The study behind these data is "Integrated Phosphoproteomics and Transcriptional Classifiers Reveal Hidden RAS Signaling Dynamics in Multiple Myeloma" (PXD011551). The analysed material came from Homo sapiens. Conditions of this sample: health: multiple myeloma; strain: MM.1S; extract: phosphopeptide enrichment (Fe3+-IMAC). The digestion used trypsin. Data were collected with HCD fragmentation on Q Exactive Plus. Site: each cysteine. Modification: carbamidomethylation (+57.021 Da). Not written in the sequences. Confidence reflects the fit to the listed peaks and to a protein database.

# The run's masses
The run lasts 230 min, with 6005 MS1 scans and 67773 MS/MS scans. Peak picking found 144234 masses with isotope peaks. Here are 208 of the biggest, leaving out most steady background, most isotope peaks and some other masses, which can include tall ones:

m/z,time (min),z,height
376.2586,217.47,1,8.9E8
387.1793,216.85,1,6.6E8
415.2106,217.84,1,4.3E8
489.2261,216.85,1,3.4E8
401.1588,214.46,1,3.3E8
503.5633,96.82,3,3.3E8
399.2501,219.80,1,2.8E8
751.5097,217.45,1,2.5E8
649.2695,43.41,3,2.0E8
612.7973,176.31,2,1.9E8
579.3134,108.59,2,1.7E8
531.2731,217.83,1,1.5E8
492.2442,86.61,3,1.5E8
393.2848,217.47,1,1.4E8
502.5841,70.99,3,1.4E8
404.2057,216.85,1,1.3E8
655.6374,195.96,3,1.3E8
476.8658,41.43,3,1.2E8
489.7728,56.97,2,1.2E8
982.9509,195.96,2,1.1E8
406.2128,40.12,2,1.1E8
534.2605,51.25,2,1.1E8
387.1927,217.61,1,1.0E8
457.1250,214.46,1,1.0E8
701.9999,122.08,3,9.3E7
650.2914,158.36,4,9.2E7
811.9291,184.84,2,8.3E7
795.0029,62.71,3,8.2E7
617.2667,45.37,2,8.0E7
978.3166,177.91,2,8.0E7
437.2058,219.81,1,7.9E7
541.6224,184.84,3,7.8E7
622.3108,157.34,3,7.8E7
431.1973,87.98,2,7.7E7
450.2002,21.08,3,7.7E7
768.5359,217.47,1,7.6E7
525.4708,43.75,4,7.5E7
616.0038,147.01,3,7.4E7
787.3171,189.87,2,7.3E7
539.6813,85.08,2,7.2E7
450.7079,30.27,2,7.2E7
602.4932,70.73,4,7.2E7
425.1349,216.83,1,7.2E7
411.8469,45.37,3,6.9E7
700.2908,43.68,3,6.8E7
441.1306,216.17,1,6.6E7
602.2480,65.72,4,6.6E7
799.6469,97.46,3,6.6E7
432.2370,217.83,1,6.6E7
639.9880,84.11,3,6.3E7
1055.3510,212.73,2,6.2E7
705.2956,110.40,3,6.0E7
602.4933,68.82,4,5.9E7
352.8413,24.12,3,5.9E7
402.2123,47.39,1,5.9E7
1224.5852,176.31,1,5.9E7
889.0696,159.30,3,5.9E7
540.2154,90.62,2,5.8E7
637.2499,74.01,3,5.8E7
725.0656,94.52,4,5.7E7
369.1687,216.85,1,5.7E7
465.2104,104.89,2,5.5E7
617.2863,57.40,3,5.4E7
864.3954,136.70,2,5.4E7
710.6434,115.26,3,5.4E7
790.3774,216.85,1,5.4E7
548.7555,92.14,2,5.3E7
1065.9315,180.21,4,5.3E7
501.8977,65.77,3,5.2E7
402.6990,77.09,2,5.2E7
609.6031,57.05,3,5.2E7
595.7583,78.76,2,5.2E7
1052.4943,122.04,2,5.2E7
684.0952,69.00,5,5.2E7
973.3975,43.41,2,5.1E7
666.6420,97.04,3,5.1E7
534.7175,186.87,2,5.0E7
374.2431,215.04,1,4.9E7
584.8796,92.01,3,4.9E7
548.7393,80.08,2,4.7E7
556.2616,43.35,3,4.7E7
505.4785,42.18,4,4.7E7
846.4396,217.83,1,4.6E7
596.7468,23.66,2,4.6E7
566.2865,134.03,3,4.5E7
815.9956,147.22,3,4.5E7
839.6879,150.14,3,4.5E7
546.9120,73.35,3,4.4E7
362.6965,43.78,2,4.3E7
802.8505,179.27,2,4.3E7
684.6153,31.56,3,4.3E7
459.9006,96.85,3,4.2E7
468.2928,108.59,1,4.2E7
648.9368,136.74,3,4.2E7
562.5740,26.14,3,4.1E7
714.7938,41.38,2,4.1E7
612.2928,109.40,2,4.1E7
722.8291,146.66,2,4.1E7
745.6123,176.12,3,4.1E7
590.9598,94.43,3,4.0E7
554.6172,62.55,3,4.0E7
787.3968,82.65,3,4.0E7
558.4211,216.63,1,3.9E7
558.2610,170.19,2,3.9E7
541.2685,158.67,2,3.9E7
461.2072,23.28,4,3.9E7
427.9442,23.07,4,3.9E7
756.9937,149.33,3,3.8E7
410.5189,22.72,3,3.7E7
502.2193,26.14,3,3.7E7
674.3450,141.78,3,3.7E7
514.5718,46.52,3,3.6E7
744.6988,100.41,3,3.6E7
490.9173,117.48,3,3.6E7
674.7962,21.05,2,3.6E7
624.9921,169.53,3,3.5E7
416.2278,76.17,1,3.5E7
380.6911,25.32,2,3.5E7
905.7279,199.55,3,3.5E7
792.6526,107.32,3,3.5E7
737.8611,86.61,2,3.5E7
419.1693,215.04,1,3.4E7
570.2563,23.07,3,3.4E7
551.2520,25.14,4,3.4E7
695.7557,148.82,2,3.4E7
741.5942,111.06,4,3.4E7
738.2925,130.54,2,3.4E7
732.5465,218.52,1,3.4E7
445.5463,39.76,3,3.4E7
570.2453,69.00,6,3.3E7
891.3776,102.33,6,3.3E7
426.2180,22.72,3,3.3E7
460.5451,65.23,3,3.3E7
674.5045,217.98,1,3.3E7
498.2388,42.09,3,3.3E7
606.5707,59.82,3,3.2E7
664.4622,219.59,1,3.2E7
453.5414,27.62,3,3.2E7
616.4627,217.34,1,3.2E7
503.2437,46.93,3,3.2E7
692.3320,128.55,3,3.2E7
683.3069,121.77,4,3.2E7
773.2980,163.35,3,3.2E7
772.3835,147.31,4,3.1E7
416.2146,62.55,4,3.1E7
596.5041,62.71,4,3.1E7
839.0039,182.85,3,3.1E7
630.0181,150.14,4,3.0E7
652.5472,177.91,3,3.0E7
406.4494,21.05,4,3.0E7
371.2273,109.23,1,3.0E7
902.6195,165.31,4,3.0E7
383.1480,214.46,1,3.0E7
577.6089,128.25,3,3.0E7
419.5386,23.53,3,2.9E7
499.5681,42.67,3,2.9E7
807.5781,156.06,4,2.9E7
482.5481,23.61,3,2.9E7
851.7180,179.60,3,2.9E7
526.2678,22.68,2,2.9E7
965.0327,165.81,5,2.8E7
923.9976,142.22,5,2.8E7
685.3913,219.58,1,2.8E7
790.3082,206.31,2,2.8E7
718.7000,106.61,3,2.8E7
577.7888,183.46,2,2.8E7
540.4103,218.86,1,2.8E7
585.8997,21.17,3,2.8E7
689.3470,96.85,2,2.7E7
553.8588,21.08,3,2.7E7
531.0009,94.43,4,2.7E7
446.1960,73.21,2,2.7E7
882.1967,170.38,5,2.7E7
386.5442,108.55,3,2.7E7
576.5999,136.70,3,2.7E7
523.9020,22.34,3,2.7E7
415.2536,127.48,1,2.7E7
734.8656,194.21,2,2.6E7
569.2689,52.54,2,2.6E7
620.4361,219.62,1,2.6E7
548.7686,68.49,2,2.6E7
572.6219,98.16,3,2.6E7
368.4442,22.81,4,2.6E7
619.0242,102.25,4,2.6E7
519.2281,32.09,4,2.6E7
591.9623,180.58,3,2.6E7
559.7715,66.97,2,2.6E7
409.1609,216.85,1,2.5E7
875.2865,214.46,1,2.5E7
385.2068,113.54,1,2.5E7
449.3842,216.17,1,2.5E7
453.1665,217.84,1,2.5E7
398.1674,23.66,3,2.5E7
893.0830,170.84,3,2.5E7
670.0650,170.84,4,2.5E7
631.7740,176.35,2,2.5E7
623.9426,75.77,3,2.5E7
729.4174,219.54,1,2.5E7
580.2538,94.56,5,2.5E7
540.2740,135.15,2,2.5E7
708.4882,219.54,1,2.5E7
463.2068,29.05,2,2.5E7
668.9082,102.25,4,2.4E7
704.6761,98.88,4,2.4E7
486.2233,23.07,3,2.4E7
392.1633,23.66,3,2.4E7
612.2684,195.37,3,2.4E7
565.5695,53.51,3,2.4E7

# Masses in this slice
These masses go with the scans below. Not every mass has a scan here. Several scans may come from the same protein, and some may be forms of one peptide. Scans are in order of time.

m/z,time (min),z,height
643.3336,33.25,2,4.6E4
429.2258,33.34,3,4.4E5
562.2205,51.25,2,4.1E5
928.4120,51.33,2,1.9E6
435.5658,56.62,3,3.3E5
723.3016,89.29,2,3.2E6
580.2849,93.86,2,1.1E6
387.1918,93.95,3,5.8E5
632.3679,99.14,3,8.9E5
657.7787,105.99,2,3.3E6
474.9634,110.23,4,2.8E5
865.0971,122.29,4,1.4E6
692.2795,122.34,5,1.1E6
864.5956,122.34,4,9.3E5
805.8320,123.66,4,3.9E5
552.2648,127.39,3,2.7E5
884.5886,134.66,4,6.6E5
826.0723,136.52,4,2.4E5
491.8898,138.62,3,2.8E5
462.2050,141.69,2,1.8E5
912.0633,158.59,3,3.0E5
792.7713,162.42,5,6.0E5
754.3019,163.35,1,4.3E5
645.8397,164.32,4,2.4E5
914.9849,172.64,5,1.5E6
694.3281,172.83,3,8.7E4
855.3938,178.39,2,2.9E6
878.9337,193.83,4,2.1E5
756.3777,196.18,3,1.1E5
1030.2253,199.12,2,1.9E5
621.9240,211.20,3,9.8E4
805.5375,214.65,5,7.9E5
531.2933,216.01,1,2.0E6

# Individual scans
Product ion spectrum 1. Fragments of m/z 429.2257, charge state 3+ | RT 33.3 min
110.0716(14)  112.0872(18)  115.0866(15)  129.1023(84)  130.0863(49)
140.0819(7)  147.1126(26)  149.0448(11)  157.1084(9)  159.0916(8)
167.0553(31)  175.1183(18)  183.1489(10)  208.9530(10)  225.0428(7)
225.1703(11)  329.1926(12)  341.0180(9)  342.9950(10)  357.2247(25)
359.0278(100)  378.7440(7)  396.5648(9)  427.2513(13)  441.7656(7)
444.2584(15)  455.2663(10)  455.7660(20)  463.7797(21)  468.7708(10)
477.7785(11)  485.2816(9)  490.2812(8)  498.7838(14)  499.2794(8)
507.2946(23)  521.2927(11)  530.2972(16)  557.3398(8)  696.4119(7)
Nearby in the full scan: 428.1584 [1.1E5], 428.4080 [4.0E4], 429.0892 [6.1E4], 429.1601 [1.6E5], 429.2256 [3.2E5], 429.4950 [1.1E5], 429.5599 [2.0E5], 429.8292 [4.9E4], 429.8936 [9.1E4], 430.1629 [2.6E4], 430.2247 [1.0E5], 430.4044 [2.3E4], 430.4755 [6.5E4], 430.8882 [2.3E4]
Interpretation: RLSSLRAS(ph)TSK - good, 90%
Peaks accounted for: y1 at 147.1126, b3 at 357.2247, b4 at 444.2584, b5 at 557.3398, y1-H2O at 129.1023, y1-NH3 at 130.0863, y3-H2O^2 at 159.0916, b6-NH3 at 696.4119, b8-H3PO4^2 at 427.2513, b9-H3PO4^2 at 477.7785, b10-H3PO4^2 at 521.2927, precursor-H3PO4^3 at 396.5648, Imm-R-NH3 at 112.0872

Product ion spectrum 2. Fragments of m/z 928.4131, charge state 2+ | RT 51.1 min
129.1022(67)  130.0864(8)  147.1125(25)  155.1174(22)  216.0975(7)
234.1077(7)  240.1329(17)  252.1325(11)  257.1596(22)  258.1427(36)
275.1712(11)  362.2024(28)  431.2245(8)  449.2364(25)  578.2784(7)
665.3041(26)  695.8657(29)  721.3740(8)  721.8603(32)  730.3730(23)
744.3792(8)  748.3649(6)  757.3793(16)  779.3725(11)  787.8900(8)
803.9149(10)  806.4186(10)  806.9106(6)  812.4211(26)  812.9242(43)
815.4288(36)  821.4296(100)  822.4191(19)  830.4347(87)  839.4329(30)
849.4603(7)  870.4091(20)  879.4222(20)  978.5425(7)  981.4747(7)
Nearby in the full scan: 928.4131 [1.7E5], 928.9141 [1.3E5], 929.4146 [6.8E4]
Interpretation: LSS(ph)LRAS(ph)TSKSESSQK - tentative, 55%; or LSS(ph)LRASTS(ph)KSESSQK - speculative, 15%; or LSS(ph)LRAST(ph)SKSESSQK - speculative, 10%; or LS(ph)SLRAS(ph)TSKSESSQK - speculative, 5%
The doubt is over which residue is modified.
Peaks accounted for (top candidate): y1 at 147.1125, y2 at 275.1712, y3 at 362.2024, y4 at 449.2364, y5 at 578.2784, y6 at 665.3041, y9 at 981.4747, y1-H2O at 129.1022, y1-NH3 at 130.0864, y2-H2O at 257.1596, y2-NH3 at 258.1427, y4-H2O at 431.2245, y13-H3PO4^2 at 695.8657, y14-H3PO4^2 at 779.3725, precursor-H3PO4^2 at 879.4222

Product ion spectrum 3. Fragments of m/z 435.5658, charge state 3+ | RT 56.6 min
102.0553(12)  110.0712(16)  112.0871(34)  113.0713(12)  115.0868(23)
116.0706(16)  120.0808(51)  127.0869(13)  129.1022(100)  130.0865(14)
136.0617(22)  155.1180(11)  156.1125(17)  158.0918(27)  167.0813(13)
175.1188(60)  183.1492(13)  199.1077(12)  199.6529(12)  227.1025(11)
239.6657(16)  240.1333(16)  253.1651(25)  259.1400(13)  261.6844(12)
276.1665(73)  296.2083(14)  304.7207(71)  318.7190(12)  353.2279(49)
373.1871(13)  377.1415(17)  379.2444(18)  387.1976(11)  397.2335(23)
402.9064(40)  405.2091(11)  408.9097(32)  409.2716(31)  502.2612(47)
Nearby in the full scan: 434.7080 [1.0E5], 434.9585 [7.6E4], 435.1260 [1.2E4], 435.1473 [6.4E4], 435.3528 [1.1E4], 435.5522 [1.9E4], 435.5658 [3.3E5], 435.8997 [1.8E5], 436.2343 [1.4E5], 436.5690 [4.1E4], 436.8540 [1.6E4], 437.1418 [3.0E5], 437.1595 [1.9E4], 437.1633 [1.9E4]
Interpretation: LRRPLS(ph)PETR - firm, 99%
Peaks accounted for: y1 at 175.1188, y2 at 276.1665, y3 at 405.2091, y4 at 502.2612, b5^2 at 318.7190, y1-NH3 at 158.0918, y2-NH3 at 259.1400, y3-H2O at 387.1976, b2-NH3 at 253.1651, b2-NH3^2 at 127.0869, b3-NH3 at 409.2716, b6-H3PO4^2 at 353.2279, precursor-H3PO4^3 at 402.9064, Imm-E at 102.0553, Imm-R-NH3 at 112.0871

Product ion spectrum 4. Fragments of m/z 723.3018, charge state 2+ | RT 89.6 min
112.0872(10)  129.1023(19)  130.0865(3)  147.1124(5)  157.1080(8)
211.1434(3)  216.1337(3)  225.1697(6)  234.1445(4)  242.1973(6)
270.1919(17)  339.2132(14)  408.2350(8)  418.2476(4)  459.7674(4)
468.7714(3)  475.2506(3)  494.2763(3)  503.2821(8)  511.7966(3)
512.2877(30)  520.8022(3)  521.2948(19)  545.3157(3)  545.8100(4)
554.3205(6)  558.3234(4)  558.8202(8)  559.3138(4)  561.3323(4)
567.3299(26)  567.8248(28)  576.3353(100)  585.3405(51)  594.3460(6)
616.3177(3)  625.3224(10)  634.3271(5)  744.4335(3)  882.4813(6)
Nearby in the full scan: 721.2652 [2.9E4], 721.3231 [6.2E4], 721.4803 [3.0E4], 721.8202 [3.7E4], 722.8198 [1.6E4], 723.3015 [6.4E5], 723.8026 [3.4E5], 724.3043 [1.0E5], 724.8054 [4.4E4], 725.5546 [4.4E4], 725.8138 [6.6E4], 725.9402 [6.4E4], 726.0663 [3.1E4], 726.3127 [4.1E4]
Interpretation: RLS(ph)S(ph)LRAS(ph)TSK - speculative, 35%; or RLS(ph)S(ph)LRAST(ph)SK - speculative, 30%; or something unlisted - speculative, 35%
The doubt is over which residue is modified.
Peaks accounted for (top candidate): y1 at 147.1124, y2 at 234.1445, b2 at 270.1919, y1-H2O at 129.1023, y1-NH3 at 130.0865, y2-H2O at 216.1337, y5-H3PO4 at 475.2506, y7-H3PO4 at 744.4335, b3-H3PO4 at 339.2132, a2 at 242.1973, Imm-R-NH3 at 112.0872

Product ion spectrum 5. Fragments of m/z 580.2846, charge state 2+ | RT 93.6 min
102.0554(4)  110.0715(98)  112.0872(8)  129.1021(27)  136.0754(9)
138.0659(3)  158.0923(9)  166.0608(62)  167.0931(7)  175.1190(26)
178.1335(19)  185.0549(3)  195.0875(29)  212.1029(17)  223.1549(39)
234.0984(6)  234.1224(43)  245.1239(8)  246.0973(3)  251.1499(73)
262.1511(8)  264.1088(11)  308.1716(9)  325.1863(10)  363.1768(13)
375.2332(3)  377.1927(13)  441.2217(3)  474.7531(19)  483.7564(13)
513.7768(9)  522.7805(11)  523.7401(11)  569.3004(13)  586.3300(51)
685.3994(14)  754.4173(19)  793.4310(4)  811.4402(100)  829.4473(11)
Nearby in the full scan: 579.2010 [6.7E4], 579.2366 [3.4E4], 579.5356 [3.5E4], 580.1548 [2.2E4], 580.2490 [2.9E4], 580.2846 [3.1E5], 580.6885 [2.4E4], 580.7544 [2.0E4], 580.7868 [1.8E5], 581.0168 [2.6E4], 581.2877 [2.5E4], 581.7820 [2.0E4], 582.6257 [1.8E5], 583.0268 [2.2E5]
Interpretation: LHGS(ph)VPNLSR - firm, 99%
Peaks accounted for: y1 at 175.1190, y2 at 262.1511, y3 at 375.2332, y5 at 586.3300, y6 at 685.3994, y9^2 at 523.7401, b2 at 251.1499, b3 at 308.1716, y1-NH3 at 158.0923, y2-NH3 at 245.1239, y5-NH3 at 569.3004, y7-H3PO4 at 754.4173, y8-H3PO4 at 811.4402, y9-H3PO4^2 at 474.7531, b4-H3PO4 at 377.1927, a2 at 223.1549, internal HG-CO at 167.0931, internal HG at 195.0875, internal PN at 212.1029, internal PNL at 325.1863, Imm-H at 110.0715, Imm-R-NH3 at 112.0872

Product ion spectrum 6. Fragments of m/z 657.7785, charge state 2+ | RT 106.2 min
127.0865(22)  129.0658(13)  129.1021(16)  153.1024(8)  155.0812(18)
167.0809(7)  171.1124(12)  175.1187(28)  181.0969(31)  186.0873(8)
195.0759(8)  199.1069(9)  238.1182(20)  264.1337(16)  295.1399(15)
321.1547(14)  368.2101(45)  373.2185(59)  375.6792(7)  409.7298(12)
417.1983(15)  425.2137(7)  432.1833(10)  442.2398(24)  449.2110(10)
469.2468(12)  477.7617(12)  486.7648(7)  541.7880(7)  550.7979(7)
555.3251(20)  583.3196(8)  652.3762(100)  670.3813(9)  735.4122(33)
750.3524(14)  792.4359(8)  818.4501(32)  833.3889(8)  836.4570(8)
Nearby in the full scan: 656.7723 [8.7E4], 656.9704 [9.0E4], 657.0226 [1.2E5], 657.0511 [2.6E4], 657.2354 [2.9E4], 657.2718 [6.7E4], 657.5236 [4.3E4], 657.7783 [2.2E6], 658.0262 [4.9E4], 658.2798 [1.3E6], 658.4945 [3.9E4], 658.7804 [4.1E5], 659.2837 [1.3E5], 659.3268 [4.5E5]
Interpretation: AGGPTT(ph)PLS(ph)PTR - firm, 98%
Peaks accounted for: y1 at 175.1187, y3 at 373.2185, y6 at 750.3524, y6^2 at 375.6792, b2 at 129.0658, b3 at 186.0873, y4-H3PO4 at 442.2398, y5-H3PO4 at 555.3251, y6-H3PO4 at 652.3762, y7-H3PO4 at 833.3889, y7-H3PO4^2 at 417.1983, internal GP-CO at 127.0865, internal GP at 155.0812, internal PT-CO at 171.1124, internal PT-H2O at 181.0969, internal PT at 199.1069

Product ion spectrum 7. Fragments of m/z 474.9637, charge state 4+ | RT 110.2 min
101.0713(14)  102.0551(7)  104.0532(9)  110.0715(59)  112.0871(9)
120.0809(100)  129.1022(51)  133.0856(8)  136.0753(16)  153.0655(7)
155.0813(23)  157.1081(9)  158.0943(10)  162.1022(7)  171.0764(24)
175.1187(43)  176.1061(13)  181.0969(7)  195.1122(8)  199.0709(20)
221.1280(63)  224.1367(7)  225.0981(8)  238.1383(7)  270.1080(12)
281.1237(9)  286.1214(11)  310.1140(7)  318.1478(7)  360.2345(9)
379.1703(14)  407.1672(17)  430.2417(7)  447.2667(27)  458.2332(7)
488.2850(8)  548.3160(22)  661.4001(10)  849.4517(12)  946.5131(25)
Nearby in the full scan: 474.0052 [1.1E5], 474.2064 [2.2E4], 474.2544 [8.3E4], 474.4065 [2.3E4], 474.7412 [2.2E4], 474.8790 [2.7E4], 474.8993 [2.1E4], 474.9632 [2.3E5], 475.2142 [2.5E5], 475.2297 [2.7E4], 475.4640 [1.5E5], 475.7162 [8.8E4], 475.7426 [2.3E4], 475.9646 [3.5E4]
Interpretation: TFS(ph)EPGDHPGMLTSGKR - fair, 80%; or T(ph)FSEPGDHPGMLTSGKR - speculative, 20%
The doubt is over which residue is modified.
Peaks accounted for (top candidate): y1 at 175.1187, y3 at 360.2345, y4 at 447.2667, y4^2 at 224.1367, y5 at 548.3160, y6 at 661.4001, y8 at 849.4517, y9 at 946.5131, y1-H2O at 157.1081, y1-NH3 at 158.0943, y4-NH3 at 430.2417, b3-H3PO4 at 318.1478, a2 at 221.1280, internal PG at 155.0813, internal PGD at 270.1080, internal PGM at 286.1214, internal GDH at 310.1140, internal PGDH at 407.1672, Imm-E at 102.0551, Imm-M at 104.0532, Imm-H at 110.0715, Imm-R-NH3 at 112.0871, Imm-F at 120.0809

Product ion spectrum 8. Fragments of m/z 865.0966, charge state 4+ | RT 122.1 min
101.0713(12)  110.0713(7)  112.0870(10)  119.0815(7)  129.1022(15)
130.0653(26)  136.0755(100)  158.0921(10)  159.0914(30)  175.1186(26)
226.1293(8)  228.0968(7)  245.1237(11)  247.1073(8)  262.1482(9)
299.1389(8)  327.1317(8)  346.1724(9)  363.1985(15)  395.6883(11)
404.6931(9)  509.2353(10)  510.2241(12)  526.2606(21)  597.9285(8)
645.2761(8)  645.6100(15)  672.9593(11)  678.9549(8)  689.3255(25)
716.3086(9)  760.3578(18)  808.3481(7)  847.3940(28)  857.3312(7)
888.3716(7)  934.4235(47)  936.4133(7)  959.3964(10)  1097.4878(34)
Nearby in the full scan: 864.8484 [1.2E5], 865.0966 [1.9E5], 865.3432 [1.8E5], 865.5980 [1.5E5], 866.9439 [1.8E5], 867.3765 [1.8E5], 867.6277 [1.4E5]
Interpretation: RS(ph)RSHSDNDRPNCS(ph)WNTQYSSAYYTSR via the M+2 peak - speculative, 25%; or RSRS(ph)HSDNDRPNCS(ph)WNTQYSSAYYTSR via the M+2 peak - speculative, 15%; or RS(ph)RSHSDNDRPNCSWNT(ph)QYSSAYYTSR via the M+2 peak - speculative, 10%; or RSRSHS(ph)DNDRPNCS(ph)WNTQYSSAYYTSR via the M+2 peak - speculative, 10%; or something unlisted - tentative, 40%
The doubt is over which residue is modified.
Peaks accounted for (top candidate): y1 at 175.1186, y2 at 262.1482, y3 at 363.1985, y4 at 526.2606, y5 at 689.3255, y6 at 760.3578, y7 at 847.3940, y8 at 934.4235, y9 at 1097.4878, y1-NH3 at 158.0921, y2-NH3 at 245.1237, y3-NH3 at 346.1724, y4-NH3 at 509.2353, b2-H3PO4 at 226.1293, b7-H3PO4^2 at 404.6931, internal YY-CO at 299.1389, internal YY at 327.1317, Imm-Q at 101.0713, Imm-H at 110.0713, Imm-R-NH3 at 112.0870, Imm-Y at 136.0755, Imm-W at 159.0914

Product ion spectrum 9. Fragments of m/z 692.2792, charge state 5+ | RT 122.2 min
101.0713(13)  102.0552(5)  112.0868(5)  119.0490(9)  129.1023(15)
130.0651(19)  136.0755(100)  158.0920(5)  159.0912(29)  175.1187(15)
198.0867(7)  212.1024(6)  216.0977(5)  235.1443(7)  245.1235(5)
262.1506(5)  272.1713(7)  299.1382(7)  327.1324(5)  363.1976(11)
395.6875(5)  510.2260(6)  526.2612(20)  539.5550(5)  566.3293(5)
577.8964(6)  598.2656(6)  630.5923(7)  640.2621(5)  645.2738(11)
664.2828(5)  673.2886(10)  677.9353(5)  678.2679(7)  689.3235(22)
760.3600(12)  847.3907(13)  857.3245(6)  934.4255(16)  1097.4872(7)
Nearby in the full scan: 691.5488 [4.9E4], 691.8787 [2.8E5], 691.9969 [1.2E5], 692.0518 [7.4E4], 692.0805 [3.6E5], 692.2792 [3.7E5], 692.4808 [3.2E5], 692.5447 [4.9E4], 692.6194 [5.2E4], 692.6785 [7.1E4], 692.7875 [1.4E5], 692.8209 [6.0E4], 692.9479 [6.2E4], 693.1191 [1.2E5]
Interpretation: RS(ph)RS(ph)HSDNDRPNCSWNTQYSSAYYTSR via the M+2 peak - speculative, 15%; or RSRS(ph)HS(ph)DNDRPNCSWNTQYSSAYYTSR via the M+2 peak - speculative, 15%; or RS(ph)RSHS(ph)DNDRPNCSWNTQYSSAYYTSR via the M+2 peak - speculative, 15%; or RSRS(ph)HSDNDRPNCS(ph)WNTQYSSAYYTSR via the M+2 peak - speculative, 10%; or something unlisted - tentative, 45%
The doubt is over which residue is modified.
Peaks accounted for (top candidate): y1 at 175.1187, y2 at 262.1506, y3 at 363.1976, y4 at 526.2612, y5 at 689.3235, y6 at 760.3600, y7 at 847.3907, y8 at 934.4255, y9 at 1097.4872, y1-NH3 at 158.0920, y2-NH3 at 245.1235, internal NT-H2O at 198.0867, internal PN at 212.1024, internal NT at 216.0977, internal YY-CO at 299.1382, internal YY at 327.1324, Imm-Q at 101.0713, Imm-R-NH3 at 112.0868, Imm-Y at 136.0755, Imm-W at 159.0912

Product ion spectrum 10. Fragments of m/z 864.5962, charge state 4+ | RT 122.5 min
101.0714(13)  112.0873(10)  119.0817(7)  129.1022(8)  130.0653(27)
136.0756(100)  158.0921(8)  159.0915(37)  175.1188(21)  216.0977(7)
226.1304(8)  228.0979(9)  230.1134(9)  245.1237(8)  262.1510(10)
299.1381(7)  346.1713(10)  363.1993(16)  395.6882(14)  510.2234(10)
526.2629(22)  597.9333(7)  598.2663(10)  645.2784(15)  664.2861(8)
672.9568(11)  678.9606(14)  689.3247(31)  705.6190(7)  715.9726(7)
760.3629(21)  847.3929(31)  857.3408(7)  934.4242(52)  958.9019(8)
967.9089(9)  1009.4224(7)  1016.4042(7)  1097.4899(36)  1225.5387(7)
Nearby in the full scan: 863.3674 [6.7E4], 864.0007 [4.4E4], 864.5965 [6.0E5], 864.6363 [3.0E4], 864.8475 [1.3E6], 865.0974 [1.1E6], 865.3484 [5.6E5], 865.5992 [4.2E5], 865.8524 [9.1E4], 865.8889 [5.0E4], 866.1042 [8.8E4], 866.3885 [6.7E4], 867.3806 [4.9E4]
Interpretation: RS(ph)RS(ph)HSDNDRPNCSWNTQYSSAYYTSR - speculative, 25%; or RS(ph)RSHS(ph)DNDRPNCSWNTQYSSAYYTSR - speculative, 20%; or RS(ph)RSHSDNDRPNCS(ph)WNTQYSSAYYTSR - speculative, 15%; or RSRS(ph)HS(ph)DNDRPNCSWNTQYSSAYYTSR - speculative, 10%; or something unlisted - speculative, 30%
The doubt is over which residue is modified.
Peaks accounted for (top candidate): y1 at 175.1188, y2 at 262.1510, y3 at 363.1993, y4 at 526.2629, y5 at 689.3247, y6 at 760.3629, y7 at 847.3929, y8 at 934.4242, y9 at 1097.4899, y10 at 1225.5387, y1-NH3 at 158.0921, y2-NH3 at 245.1237, y3-NH3 at 346.1713, b2-H3PO4 at 226.1304, b16-H3PO4^2 at 1016.4042, internal NT at 216.0977, internal TQ at 230.1134, Imm-Q at 101.0714, Imm-R-NH3 at 112.0873, Imm-Y at 136.0756, Imm-W at 159.0915

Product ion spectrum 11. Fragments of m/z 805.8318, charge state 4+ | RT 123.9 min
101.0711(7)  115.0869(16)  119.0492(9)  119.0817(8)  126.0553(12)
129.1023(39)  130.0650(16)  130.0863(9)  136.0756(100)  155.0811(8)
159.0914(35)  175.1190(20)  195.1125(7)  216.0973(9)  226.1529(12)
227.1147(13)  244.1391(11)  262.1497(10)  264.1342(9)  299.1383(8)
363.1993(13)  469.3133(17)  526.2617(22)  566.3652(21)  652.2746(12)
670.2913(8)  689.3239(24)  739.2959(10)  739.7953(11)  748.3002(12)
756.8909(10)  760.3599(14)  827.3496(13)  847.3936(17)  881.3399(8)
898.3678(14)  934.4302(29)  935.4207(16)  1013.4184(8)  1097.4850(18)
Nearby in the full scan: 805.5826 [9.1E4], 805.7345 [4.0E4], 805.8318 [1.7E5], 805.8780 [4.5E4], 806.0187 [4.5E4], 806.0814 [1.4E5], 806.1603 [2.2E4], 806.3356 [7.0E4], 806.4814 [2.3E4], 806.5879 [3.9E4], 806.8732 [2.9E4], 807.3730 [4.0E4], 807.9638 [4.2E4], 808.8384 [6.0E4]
Interpretation: SRSHSDNDRPNCS(ph)WNTQYSSAYYTSR via the M+1 peak - tentative, 40%; or SRS(ph)HSDNDRPNCSWNTQYSSAYYTSR via the M+1 peak - speculative, 35%; or SRSHS(ph)DNDRPNCSWNTQYSSAYYTSR via the M+1 peak - speculative, 15%; or S(ph)RSHSDNDRPNCSWNTQYSSAYYTSR via the M+1 peak - speculative, 5%
The doubt is over which residue is modified.
Peaks accounted for (top candidate): y1 at 175.1190, y2 at 262.1497, y3 at 363.1993, y4 at 526.2617, y5 at 689.3239, y6 at 760.3599, y7 at 847.3936, y8 at 934.4302, y9 at 1097.4850, b2 at 244.1391, b6 at 670.2913, b2-NH3 at 227.1147, b6-H2O at 652.2746, b8-H2O at 881.3399, b13-H3PO4^2 at 748.3002, b15-H3PO4^2 at 898.3678, internal NT at 216.0973, Imm-Q at 101.0711, Imm-Y at 136.0756, Imm-W at 159.0914

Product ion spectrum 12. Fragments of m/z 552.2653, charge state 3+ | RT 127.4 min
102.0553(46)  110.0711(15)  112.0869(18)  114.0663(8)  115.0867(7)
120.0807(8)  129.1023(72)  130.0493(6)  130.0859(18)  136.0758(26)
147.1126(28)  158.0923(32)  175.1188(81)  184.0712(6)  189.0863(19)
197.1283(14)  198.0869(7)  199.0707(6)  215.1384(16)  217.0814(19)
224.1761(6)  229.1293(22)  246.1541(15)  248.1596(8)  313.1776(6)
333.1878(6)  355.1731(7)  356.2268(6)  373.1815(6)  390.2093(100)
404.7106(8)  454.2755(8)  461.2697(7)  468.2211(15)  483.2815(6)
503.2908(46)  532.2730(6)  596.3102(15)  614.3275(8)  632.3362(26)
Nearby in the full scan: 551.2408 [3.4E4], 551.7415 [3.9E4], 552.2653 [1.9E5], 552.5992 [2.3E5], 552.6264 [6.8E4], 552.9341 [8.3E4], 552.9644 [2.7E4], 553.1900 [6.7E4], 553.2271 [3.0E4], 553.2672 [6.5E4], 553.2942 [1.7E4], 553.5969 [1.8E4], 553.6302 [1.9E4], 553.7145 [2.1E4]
Interpretation: KLNSGGGLS(ph)EELGSAR - fair, 70%; or KLNS(ph)GGGLSEELGSAR - speculative, 25%
The doubt is over which residue is modified.
Peaks accounted for (top candidate): y1 at 175.1188, y2 at 246.1541, y3 at 333.1878, y4 at 390.2093, y5 at 503.2908, y6 at 632.3362, b3 at 356.2268, b7 at 614.3275, y1-NH3 at 158.0923, y2-NH3 at 229.1293, y4-NH3 at 373.1815, b2-H2O at 224.1761, b7-H2O at 596.3102, Imm-E at 102.0553, Imm-R-NH3 at 112.0869

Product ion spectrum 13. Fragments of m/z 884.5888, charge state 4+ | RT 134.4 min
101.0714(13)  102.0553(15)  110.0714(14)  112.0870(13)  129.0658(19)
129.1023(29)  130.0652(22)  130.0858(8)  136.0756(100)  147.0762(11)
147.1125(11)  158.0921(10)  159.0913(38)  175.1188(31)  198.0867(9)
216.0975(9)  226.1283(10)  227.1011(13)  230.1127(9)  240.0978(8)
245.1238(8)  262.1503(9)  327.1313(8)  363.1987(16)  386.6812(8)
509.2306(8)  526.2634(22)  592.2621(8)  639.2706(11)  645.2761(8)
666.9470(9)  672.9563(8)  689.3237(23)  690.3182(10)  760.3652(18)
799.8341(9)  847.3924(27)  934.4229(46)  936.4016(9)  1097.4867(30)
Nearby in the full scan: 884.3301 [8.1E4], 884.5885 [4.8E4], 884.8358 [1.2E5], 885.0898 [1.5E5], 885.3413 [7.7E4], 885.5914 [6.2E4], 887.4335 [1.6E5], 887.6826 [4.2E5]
Interpretation: RS(ph)RSHS(ph)DNDRPNCS(ph)WNTQYSSAYYTSR - speculative, 25%; or RSRS(ph)HS(ph)DNDRPNCS(ph)WNTQYSSAYYTSR - speculative, 15%; or RS(ph)RSHS(ph)DNDRPNCSWNT(ph)QYSSAYYTSR - speculative, 10%; or RS(ph)RSHSDNDRPNCS(ph)WNT(ph)QYSSAYYTSR - speculative, 10%; or something unlisted - tentative, 40%
The doubt is over which residue is modified.
Peaks accounted for (top candidate): y1 at 175.1188, y2 at 262.1503, y3 at 363.1987, y4 at 526.2634, y5 at 689.3237, y6 at 760.3652, y7 at 847.3924, y8 at 934.4229, y9 at 1097.4867, y1-NH3 at 158.0921, y2-NH3 at 245.1238, y4-NH3 at 509.2306, b2-H3PO4 at 226.1283, internal NT-H2O at 198.0867, internal NT at 216.0975, internal TQ at 230.1127, internal YY at 327.1313, Imm-Q at 101.0714, Imm-H at 110.0714, Imm-R-NH3 at 112.0870, Imm-Y at 136.0756, Imm-W at 159.0913

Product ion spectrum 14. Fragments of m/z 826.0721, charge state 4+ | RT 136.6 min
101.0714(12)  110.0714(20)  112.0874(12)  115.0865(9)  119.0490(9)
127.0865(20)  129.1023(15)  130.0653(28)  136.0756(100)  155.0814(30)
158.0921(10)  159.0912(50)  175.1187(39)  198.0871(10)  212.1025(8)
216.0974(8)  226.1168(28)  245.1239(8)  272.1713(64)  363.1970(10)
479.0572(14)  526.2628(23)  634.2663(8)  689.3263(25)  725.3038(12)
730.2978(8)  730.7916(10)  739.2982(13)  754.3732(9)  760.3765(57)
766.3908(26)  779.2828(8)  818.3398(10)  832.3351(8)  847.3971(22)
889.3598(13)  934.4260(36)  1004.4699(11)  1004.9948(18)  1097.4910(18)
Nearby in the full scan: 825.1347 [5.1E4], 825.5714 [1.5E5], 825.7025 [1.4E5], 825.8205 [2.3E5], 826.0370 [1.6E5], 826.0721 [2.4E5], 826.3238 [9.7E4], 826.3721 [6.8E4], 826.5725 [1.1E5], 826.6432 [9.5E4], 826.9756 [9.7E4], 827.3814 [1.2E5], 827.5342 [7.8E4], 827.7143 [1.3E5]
Interpretation: S(ph)RS(ph)HSDNDRPNCSWNTQYSSAYYTSR via the M+2 peak - speculative, 15%; or S(ph)RSHSDNDRPNCS(ph)WNTQYSSAYYTSR via the M+2 peak - speculative, 15%; or S(ph)RSHS(ph)DNDRPNCSWNTQYSSAYYTSR via the M+2 peak - speculative, 15%; or SRS(ph)HSDNDRPNCS(ph)WNTQYSSAYYTSR via the M+2 peak - speculative, 10%; or something unlisted - tentative, 45%
The doubt is over which residue is modified.
Peaks accounted for (top candidate): y1 at 175.1187, y3 at 363.1970, y4 at 526.2628, y5 at 689.3263, y7 at 847.3971, y8 at 934.4260, y9 at 1097.4910, y1-NH3 at 158.0921, y2-NH3 at 245.1239, internal NT-H2O at 198.0871, internal PN at 212.1025, internal NT at 216.0974, Imm-Q at 101.0714, Imm-H at 110.0714, Imm-R-NH3 at 112.0874, Imm-Y at 136.0756, Imm-W at 159.0912

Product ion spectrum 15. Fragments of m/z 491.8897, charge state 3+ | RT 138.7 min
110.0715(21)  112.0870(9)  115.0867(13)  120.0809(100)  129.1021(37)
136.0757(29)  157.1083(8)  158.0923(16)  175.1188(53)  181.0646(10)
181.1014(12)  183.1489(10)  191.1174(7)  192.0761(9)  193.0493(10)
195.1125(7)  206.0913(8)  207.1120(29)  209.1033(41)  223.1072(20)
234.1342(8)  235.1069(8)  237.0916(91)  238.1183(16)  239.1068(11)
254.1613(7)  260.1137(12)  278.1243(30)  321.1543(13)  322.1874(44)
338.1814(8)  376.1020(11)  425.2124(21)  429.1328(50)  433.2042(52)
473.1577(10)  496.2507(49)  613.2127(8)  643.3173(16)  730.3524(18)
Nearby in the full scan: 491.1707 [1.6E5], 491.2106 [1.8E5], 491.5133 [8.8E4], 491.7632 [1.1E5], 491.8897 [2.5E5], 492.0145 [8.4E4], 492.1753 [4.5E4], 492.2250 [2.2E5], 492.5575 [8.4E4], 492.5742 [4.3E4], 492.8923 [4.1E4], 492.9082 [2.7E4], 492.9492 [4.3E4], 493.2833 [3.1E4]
Interpretation: AHS(ph)PASLSFASYR - firm, 98%
Peaks accounted for: y1 at 175.1188, y2 at 338.1814, y3 at 425.2124, y4 at 496.2507, y5 at 643.3173, y6 at 730.3524, b2 at 209.1033, b3 at 376.1020, b4 at 473.1577, y1-H2O at 157.1083, y1-NH3 at 158.0923, y2-NH3 at 321.1543, b3-H3PO4 at 278.1243, b6-H2O at 613.2127, internal SF-CO at 207.1120, internal SF at 235.1069, Imm-H at 110.0715, Imm-R-NH3 at 112.0870, Imm-F at 120.0809, Imm-Y at 136.0757

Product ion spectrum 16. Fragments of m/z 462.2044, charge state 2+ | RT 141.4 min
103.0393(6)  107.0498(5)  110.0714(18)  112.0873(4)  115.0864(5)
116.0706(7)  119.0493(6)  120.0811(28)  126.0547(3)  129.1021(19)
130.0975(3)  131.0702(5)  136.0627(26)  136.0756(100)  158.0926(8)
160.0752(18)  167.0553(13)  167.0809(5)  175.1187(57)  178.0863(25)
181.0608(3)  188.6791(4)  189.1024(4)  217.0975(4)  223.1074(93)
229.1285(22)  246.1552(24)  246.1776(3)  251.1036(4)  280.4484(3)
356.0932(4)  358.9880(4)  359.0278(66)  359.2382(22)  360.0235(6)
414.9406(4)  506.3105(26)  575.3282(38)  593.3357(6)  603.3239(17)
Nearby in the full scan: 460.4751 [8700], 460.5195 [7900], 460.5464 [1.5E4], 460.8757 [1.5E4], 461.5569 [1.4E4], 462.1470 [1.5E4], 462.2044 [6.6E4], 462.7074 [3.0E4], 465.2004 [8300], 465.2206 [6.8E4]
Interpretation: SYS(ph)FIAR - good, 90%; or S(ph)YSFIAR - speculative, 5%
The doubt is over which residue is modified.
Peaks accounted for (top candidate): y1 at 175.1187, y2 at 246.1552, y3 at 359.2382, y4 at 506.3105, b2 at 251.1036, y1-NH3 at 158.0926, y2-NH3 at 229.1285, y5-H3PO4 at 575.3282, a2 at 223.1074, Imm-R-NH3 at 112.0873, Imm-F at 120.0811, Imm-Y at 136.0756

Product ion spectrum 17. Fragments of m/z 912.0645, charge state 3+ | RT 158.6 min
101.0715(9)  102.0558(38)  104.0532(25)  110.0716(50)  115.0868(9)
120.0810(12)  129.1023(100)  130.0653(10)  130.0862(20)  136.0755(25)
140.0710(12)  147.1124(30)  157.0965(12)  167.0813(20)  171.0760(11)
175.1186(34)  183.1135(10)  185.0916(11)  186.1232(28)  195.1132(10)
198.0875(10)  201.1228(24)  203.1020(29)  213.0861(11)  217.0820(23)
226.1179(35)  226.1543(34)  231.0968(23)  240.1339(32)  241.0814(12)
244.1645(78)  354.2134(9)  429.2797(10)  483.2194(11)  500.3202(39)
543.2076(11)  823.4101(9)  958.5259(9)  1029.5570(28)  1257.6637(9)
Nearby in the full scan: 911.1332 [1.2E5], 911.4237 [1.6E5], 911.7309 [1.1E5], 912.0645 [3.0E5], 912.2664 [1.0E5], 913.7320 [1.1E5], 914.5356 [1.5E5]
Interpretation: TES(ph)DQACGTMDTVDIANNSTLGKPK via the M+1 peak - speculative, 35%; or TESDQACGTMDT(ph)VDIANNSTLGKPK via the M+1 peak - speculative, 25%; or TESDQACGT(ph)MDTVDIANNSTLGKPK via the M+1 peak - speculative, 20%; or something unlisted - speculative, 20%
The doubt is over which residue is modified.
Peaks accounted for (top candidate): y1 at 147.1124, y2 at 244.1645, y4 at 429.2797, y9 at 958.5259, y10 at 1029.5570, y12 at 1257.6637, b2 at 231.0968, y1-H2O at 129.1023, y1-NH3 at 130.0862, y2-H2O at 226.1543, b2-H2O at 213.0861, b5-H3PO4 at 543.2076, a2 at 203.1020, Imm-Q at 101.0715, Imm-E at 102.0558, Imm-M at 104.0532

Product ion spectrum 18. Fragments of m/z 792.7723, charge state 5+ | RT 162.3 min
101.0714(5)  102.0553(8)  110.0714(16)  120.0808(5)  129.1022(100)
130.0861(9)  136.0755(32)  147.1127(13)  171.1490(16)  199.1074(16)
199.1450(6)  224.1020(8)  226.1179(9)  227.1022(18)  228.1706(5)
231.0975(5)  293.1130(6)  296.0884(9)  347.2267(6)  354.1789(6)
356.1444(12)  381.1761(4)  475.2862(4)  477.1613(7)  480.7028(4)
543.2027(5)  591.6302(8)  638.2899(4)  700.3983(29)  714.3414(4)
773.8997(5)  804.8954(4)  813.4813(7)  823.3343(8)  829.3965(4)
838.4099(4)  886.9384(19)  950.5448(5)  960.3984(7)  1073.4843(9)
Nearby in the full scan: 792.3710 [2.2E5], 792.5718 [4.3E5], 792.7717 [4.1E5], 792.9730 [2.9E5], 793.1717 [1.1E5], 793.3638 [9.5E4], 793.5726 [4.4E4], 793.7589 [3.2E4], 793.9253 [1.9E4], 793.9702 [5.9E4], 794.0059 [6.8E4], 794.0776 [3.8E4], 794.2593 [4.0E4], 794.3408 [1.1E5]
Interpretation: VVKPESNDKETEAAYES(ph)DIPEELCGHHLPQQSLK via the M+2 peak - tentative, 45%; or VVKPES(ph)NDKETEAAYESDIPEELCGHHLPQQSLK via the M+2 peak - speculative, 20%; or VVKPESNDKETEAAY(ph)ESDIPEELCGHHLPQQSLK via the M+2 peak - speculative, 10%; or VVKPESNDKET(ph)EAAYESDIPEELCGHHLPQQSLK via the M+2 peak - speculative, 10%
The doubt is over which residue is modified.
Peaks accounted for (top candidate): y1 at 147.1127, y3 at 347.2267, y4 at 475.2862, y6 at 700.3983, y7 at 813.4813, y8 at 950.5448, y13^2 at 773.8997, y14^2 at 838.4099, y15^2 at 886.9384, y15^3 at 591.6302, b2 at 199.1450, b13^2 at 714.3414, y1-H2O at 129.1022, y1-NH3 at 130.0861, y14-H2O^2 at 829.3965, a2 at 171.1490, internal PE-CO at 199.1074, internal PQ at 226.1179, internal PE at 227.1022, internal VK at 228.1706, internal ET at 231.0975, internal YE at 293.1130, internal PQQ at 354.1789, internal PEE at 356.1444, internal PESND at 543.2027, Imm-Q at 101.0714, Imm-E at 102.0553, Imm-H at 110.0714, Imm-Y at 136.0755

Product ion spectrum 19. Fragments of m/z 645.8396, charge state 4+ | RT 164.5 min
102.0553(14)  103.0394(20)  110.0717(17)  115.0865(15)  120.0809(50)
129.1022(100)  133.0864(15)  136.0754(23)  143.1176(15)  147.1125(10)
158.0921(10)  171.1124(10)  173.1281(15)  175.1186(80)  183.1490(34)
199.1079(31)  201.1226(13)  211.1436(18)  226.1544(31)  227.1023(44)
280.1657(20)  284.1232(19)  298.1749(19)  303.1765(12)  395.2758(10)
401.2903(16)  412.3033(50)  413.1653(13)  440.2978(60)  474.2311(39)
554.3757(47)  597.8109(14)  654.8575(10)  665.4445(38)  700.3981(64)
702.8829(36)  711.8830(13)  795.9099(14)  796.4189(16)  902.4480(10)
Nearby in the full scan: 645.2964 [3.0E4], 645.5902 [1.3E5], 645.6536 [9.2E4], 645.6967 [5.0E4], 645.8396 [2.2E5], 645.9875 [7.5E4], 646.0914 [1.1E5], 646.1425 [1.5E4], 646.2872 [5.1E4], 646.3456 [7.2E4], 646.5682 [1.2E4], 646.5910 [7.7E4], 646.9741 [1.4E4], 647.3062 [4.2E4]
Interpretation: RLGLPKPEGEPLSLPTPRS(ph)PSDR via the M+1 peak - fair, 65%; or RLGLPKPEGEPLSLPT(ph)PRSPSDR via the M+1 peak - speculative, 20%; or RLGLPKPEGEPLS(ph)LPTPRSPSDR via the M+1 peak - speculative, 5%
The doubt is over which residue is modified.
Peaks accounted for (top candidate): y1 at 175.1186, y4 at 474.2311, b4 at 440.2978, b6 at 665.4445, y1-NH3 at 158.0921, y7-H3PO4 at 796.4189, y11-H3PO4^2 at 597.8109, y13-H3PO4^2 at 702.8829, y15-H3PO4^2 at 795.9099, a4 at 412.3033, internal PLS-H2O at 280.1657, internal PEG at 284.1232, internal PLS at 298.1749, internal PEGE at 413.1653, Imm-E at 102.0553

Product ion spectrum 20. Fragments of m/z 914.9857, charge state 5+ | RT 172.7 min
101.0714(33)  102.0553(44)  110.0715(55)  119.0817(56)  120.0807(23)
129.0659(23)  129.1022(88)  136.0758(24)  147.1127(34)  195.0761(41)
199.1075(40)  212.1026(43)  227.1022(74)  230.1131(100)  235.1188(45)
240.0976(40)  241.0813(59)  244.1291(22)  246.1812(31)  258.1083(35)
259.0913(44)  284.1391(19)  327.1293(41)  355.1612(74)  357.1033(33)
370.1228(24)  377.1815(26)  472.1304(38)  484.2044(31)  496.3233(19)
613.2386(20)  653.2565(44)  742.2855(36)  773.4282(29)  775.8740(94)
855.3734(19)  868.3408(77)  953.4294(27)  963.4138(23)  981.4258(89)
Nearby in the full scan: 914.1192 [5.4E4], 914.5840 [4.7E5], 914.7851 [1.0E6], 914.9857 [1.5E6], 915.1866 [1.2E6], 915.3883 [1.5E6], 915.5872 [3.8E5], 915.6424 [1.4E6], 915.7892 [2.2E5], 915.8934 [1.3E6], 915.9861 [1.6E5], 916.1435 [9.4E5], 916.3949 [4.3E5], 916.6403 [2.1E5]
Interpretation: GSAPHSESDLPEQEEEILGS(ph)DDDEQEDPNDYCKGGYHLVK via the M+2 peak - tentative, 55%; or something unlisted - tentative, 45%
Peaks accounted for: y1 at 147.1127, y2 at 246.1812, y4 at 496.3233, y7 at 773.4282, y13^2 at 775.8740, b9 at 868.3408, b10 at 981.4258, y1-H2O at 129.1022, y16-NH3^2 at 953.4294, b10-H2O at 963.4138, internal DPN at 327.1293, internal PEQ at 355.1612, internal PEQE at 484.2044, internal PEQEEE at 742.2855, Imm-Q at 101.0714, Imm-E at 102.0553, Imm-H at 110.0715, Imm-Y at 136.0758

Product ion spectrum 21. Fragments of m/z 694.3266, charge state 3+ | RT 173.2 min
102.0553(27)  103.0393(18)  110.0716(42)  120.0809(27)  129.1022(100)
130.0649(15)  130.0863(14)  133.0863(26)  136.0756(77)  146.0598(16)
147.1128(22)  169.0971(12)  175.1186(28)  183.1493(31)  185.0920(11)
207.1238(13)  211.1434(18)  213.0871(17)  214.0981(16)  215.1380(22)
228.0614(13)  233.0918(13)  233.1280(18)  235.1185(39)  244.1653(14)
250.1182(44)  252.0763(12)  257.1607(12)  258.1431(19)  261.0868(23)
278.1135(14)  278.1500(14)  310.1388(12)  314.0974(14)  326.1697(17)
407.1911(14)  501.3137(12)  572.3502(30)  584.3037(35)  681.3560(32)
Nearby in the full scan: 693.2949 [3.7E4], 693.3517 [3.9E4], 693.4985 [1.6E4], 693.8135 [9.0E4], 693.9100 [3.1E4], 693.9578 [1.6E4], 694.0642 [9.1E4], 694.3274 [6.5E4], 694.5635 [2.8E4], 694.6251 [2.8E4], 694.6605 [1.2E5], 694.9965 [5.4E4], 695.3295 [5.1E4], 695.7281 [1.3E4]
Interpretation: NYDPYKPLDIT(ph)PPPDQK - good, 85%; or something unlisted - speculative, 15%
Peaks accounted for: y1 at 147.1128, y5 at 584.3037, y6 at 681.3560, b2 at 278.1135, y1-H2O at 129.1022, y1-NH3 at 130.0863, y2-H2O at 257.1607, y2-NH3 at 258.1431, b2-NH3 at 261.0868, a2 at 250.1182, internal PPD at 310.1388, internal PLD at 326.1697, internal PPPD at 407.1911, Imm-Y at 136.0756

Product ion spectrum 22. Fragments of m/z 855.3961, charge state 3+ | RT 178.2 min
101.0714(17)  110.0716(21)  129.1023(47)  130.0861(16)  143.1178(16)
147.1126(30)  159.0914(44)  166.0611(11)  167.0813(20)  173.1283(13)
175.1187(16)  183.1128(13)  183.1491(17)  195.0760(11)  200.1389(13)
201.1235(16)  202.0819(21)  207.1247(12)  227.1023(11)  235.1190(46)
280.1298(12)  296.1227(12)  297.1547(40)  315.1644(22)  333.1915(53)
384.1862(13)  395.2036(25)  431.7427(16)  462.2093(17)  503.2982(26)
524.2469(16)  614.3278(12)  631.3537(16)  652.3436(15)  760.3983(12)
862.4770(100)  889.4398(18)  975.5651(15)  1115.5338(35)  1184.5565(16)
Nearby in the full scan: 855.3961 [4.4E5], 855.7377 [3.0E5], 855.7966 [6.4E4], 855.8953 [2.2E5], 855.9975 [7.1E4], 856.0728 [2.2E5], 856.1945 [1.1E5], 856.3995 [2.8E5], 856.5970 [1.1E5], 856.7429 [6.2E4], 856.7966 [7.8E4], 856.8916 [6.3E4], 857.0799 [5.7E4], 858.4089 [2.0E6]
Interpretation: GIPHSAS(ph)PVS(ph)PDGVQIPLKEYGR - tentative, 45%; or GIPHS(ph)ASPVS(ph)PDGVQIPLKEYGR - speculative, 25%; or GIPHS(ph)AS(ph)PVSPDGVQIPLKEYGR - speculative, 20%
The doubt is over which residue is modified.
Peaks accounted for (top candidate): y1 at 175.1187, y3 at 395.2036, y4 at 524.2469, y5 at 652.3436, y7 at 862.4770, y7^2 at 431.7427, y8 at 975.5651, a2 at 143.1178, Imm-Q at 101.0714, Imm-H at 110.0716

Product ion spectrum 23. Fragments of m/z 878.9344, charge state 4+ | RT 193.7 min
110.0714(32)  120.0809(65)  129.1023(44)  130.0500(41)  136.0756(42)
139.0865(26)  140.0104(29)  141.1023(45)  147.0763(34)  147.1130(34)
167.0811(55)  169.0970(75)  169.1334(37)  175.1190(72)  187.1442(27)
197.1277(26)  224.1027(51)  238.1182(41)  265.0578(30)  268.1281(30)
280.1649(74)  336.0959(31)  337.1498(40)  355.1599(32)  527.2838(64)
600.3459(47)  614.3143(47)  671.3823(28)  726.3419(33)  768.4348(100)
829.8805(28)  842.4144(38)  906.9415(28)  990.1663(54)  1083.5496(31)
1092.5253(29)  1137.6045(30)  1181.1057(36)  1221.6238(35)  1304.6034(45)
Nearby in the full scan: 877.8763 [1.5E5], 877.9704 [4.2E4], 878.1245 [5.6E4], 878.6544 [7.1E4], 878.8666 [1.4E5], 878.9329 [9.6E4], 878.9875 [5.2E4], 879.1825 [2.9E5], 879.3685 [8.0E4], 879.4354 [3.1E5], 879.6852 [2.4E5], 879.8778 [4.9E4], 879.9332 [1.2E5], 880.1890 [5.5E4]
Interpretation: APS(ph)PLGPTRDPVATFLETCREPGSQPAGPASLR - good, 90%
Peaks accounted for: y1 at 175.1190, y6 at 600.3459, y7 at 671.3823, y8 at 768.4348, y12 at 1137.6045, y16^2 at 842.4144, y17^2 at 906.9415, b2 at 169.0970, b3 at 336.0959, b3-H3PO4 at 238.1182, a2 at 141.1023, Imm-F at 120.0809

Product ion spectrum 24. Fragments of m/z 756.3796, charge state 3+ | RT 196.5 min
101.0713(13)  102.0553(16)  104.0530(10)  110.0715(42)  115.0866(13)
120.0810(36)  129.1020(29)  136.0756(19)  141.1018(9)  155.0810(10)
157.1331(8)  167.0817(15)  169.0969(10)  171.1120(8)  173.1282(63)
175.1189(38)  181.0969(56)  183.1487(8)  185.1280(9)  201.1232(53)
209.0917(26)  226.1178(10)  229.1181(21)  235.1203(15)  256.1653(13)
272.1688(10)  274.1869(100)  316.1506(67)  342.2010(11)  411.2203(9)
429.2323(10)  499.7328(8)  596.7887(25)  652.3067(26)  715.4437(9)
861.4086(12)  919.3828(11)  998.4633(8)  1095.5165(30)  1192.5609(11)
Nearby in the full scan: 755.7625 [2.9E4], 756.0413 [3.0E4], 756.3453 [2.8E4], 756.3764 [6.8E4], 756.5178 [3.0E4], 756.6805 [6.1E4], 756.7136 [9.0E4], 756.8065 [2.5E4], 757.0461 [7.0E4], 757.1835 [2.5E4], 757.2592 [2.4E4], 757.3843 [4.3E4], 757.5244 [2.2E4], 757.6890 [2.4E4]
Interpretation: SLDLLAALPT(ph)PPHNQTEDVR - good, 90%
Peaks accounted for: y1 at 175.1189, y2 at 274.1869, y7 at 861.4086, y8 at 998.4633, y8^2 at 499.7328, y9 at 1095.5165, y10 at 1192.5609, y10^2 at 596.7887, b2 at 201.1232, b3 at 316.1506, b4 at 429.2323, b4-H2O at 411.2203, a2 at 173.1282, internal LA-CO at 157.1331, internal LA at 185.1280, internal LD at 229.1181, internal PH at 235.1203, internal LAA at 256.1653, internal LDL at 342.2010, Imm-Q at 101.0713, Imm-E at 102.0553, Imm-H at 110.0715

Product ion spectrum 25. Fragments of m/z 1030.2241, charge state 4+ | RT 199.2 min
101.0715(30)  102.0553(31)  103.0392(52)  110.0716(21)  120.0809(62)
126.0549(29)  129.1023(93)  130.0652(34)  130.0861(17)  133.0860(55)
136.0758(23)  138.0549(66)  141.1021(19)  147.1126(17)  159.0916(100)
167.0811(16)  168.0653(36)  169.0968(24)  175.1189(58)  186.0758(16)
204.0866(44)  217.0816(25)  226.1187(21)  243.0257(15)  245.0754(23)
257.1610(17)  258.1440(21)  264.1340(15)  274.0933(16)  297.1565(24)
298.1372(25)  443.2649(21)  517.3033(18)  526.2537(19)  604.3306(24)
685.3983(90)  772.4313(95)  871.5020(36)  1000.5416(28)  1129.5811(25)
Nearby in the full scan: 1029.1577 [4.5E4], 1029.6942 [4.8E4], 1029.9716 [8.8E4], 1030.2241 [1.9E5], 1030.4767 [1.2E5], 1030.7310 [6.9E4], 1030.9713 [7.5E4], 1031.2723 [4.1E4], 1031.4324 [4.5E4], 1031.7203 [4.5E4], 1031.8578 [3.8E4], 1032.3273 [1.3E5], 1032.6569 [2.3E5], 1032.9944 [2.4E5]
Interpretation: SSQDGDTPAQAS(ph)PPEEKVPAELDEVGSWEEVSPATAAVR via the M+1 peak - speculative, 30%; or SSQDGDT(ph)PAQASPPEEKVPAELDEVGSWEEVSPATAAVR via the M+1 peak - speculative, 15%; or SS(ph)QDGDTPAQASPPEEKVPAELDEVGSWEEVSPATAAVR via the M+1 peak - speculative, 5%; or something unlisted - tentative, 50%
The doubt is over which residue is modified.
Peaks accounted for (top candidate): y1 at 175.1189, y5 at 517.3033, y7 at 685.3983, y8 at 772.4313, y9 at 871.5020, y10 at 1000.5416, y11 at 1129.5811, y2-NH3 at 257.1610, internal PAQ at 297.1565, internal PAE at 298.1372, internal PAELD at 526.2537, Imm-Q at 101.0715, Imm-E at 102.0553, Imm-W at 159.0916

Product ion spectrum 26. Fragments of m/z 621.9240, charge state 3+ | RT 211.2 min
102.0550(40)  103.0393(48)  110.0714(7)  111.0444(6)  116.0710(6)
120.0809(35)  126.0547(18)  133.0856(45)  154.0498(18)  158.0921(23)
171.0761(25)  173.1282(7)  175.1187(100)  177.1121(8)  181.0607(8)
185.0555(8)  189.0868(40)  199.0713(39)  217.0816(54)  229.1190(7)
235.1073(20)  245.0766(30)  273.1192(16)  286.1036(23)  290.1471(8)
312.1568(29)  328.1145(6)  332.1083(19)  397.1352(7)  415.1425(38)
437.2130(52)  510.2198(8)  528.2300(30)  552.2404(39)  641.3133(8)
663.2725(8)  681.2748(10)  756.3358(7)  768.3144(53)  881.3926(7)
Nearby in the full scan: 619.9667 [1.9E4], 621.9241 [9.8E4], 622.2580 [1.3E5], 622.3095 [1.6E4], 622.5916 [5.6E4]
Interpretation: SES(ph)ELIDELSEDFDR - good, 85%; or S(ph)ESELIDELSEDFDR - speculative, 10%
The doubt is over which residue is modified.
Peaks accounted for (top candidate): y1 at 175.1187, y2 at 290.1471, y3 at 437.2130, y4 at 552.2404, y6 at 768.3144, y7 at 881.3926, b2 at 217.0816, y1-NH3 at 158.0921, y2-NH3 at 273.1192, y5-H2O at 663.2725, b2-H2O at 199.0713, b3-H3PO4 at 286.1036, b4-H3PO4 at 415.1425, b5-H3PO4 at 528.2300, b6-H3PO4 at 641.3133, b7-H3PO4 at 756.3358, a2 at 189.0868, internal ID at 229.1190, internal DE at 245.0766, internal SED at 332.1083, Imm-E at 102.0550, Imm-F at 120.0809

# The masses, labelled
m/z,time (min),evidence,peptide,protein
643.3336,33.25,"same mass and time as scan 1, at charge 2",RLSSLRAS(ph)TSK,RPS6
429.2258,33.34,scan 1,RLSSLRAS(ph)TSK,RPS6
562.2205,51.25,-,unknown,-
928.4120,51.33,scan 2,LSS(ph)LRAS(ph)TSKSESSQK (site uncertain),RPS6
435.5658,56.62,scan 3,LRRPLS(ph)PETR,ARHGAP23
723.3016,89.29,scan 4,RLS(ph)S(ph)LRAS(ph)TSK (only a guess),"RPS6, if the peptide is right"
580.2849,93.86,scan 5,LHGS(ph)VPNLSR,OSBPL7
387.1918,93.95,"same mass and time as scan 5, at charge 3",LHGS(ph)VPNLSR,OSBPL7
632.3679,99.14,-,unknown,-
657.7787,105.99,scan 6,AGGPTT(ph)PLS(ph)PTR,LMNB1
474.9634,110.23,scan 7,TFS(ph)EPGDHPGMLTSGKR (site uncertain),UCK1
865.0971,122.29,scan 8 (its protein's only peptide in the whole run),RS(ph)RSHSDNDRPNCS(ph)WNTQYSSAYYTSR via the M+2 peak (only a guess),"SRSF10, if the peptide is right (rests on one peptide)"
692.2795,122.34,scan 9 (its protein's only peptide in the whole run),RS(ph)RS(ph)HSDNDRPNCSWNTQYSSAYYTSR via the M+2 peak (only a guess),"SRSF10, if the peptide is right (rests on one peptide)"
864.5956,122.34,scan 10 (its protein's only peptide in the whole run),RS(ph)RS(ph)HSDNDRPNCSWNTQYSSAYYTSR (only a guess),"SRSF10, if the peptide is right (rests on one peptide)"
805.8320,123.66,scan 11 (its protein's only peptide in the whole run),SRSHSDNDRPNCS(ph)WNTQYSSAYYTSR via the M+1 peak (site uncertain),SRSF10 (rests on one peptide)
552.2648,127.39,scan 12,KLNSGGGLS(ph)EELGSAR (site uncertain),EHMT2
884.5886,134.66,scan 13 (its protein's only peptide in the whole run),RS(ph)RSHS(ph)DNDRPNCS(ph)WNTQYSSAYYTSR (only a guess),"SRSF10, if the peptide is right (rests on one peptide)"
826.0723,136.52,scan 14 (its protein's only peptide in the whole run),S(ph)RS(ph)HSDNDRPNCSWNTQYSSAYYTSR via the M+2 peak (only a guess),"SRSF10, if the peptide is right (rests on one peptide)"
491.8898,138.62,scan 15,AHS(ph)PASLSFASYR,PARP4
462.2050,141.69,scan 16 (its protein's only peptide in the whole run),SYS(ph)FIAR (site uncertain),CHERP (rests on one peptide)
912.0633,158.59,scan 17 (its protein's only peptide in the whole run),TES(ph)DQACGTMDTVDIANNSTLGKPK via the M+1 peak (site uncertain),SP140 (rests on one peptide)
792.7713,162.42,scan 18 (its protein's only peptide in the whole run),VVKPESNDKETEAAYES(ph)DIPEELCGHHLPQQSLK via the M+2 peak (site uncertain),DIS3L2 (rests on one peptide)
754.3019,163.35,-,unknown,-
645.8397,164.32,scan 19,RLGLPKPEGEPLSLPTPRS(ph)PSDR via the M+1 peak (site uncertain),MICAL3
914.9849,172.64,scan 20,GSAPHSESDLPEQEEEILGS(ph)DDDEQEDPNDYCKGGYHLVK via the M+2 peak (uncertain),"SRPK1, if the peptide is right"
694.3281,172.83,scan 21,NYDPYKPLDIT(ph)PPPDQK,PARP4
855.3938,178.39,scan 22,GIPHSAS(ph)PVS(ph)PDGVQIPLKEYGR (site uncertain),RHBDF2
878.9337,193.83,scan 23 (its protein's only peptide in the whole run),APS(ph)PLGPTRDPVATFLETCREPGSQPAGPASLR,FAAP100 (rests on one peptide)
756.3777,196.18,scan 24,SLDLLAALPT(ph)PPHNQTEDVR,KMT2D
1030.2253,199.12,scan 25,SSQDGDTPAQAS(ph)PPEEKVPAELDEVGSWEEVSPATAAVR via the M+1 peak (only a guess),"ARHGAP27, if the peptide is right"
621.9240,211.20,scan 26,SES(ph)ELIDELSEDFDR (site uncertain),CAST
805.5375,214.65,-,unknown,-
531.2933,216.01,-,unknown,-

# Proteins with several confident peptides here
- Scans 1 and 2: 2 peptides of Small ribosomal subunit protein eS6 (RPS6, P62753). These scans cover residues 233-249 of its 249 residues. Scan 4 may belong here too.
- Scans 15 and 21: 2 peptides of Protein mono-ADP-ribosyltransferase PARP4 (PARP4, Q9UKK3). These scans cover residues 91-107 and 1333-1345 of its 1724 residues.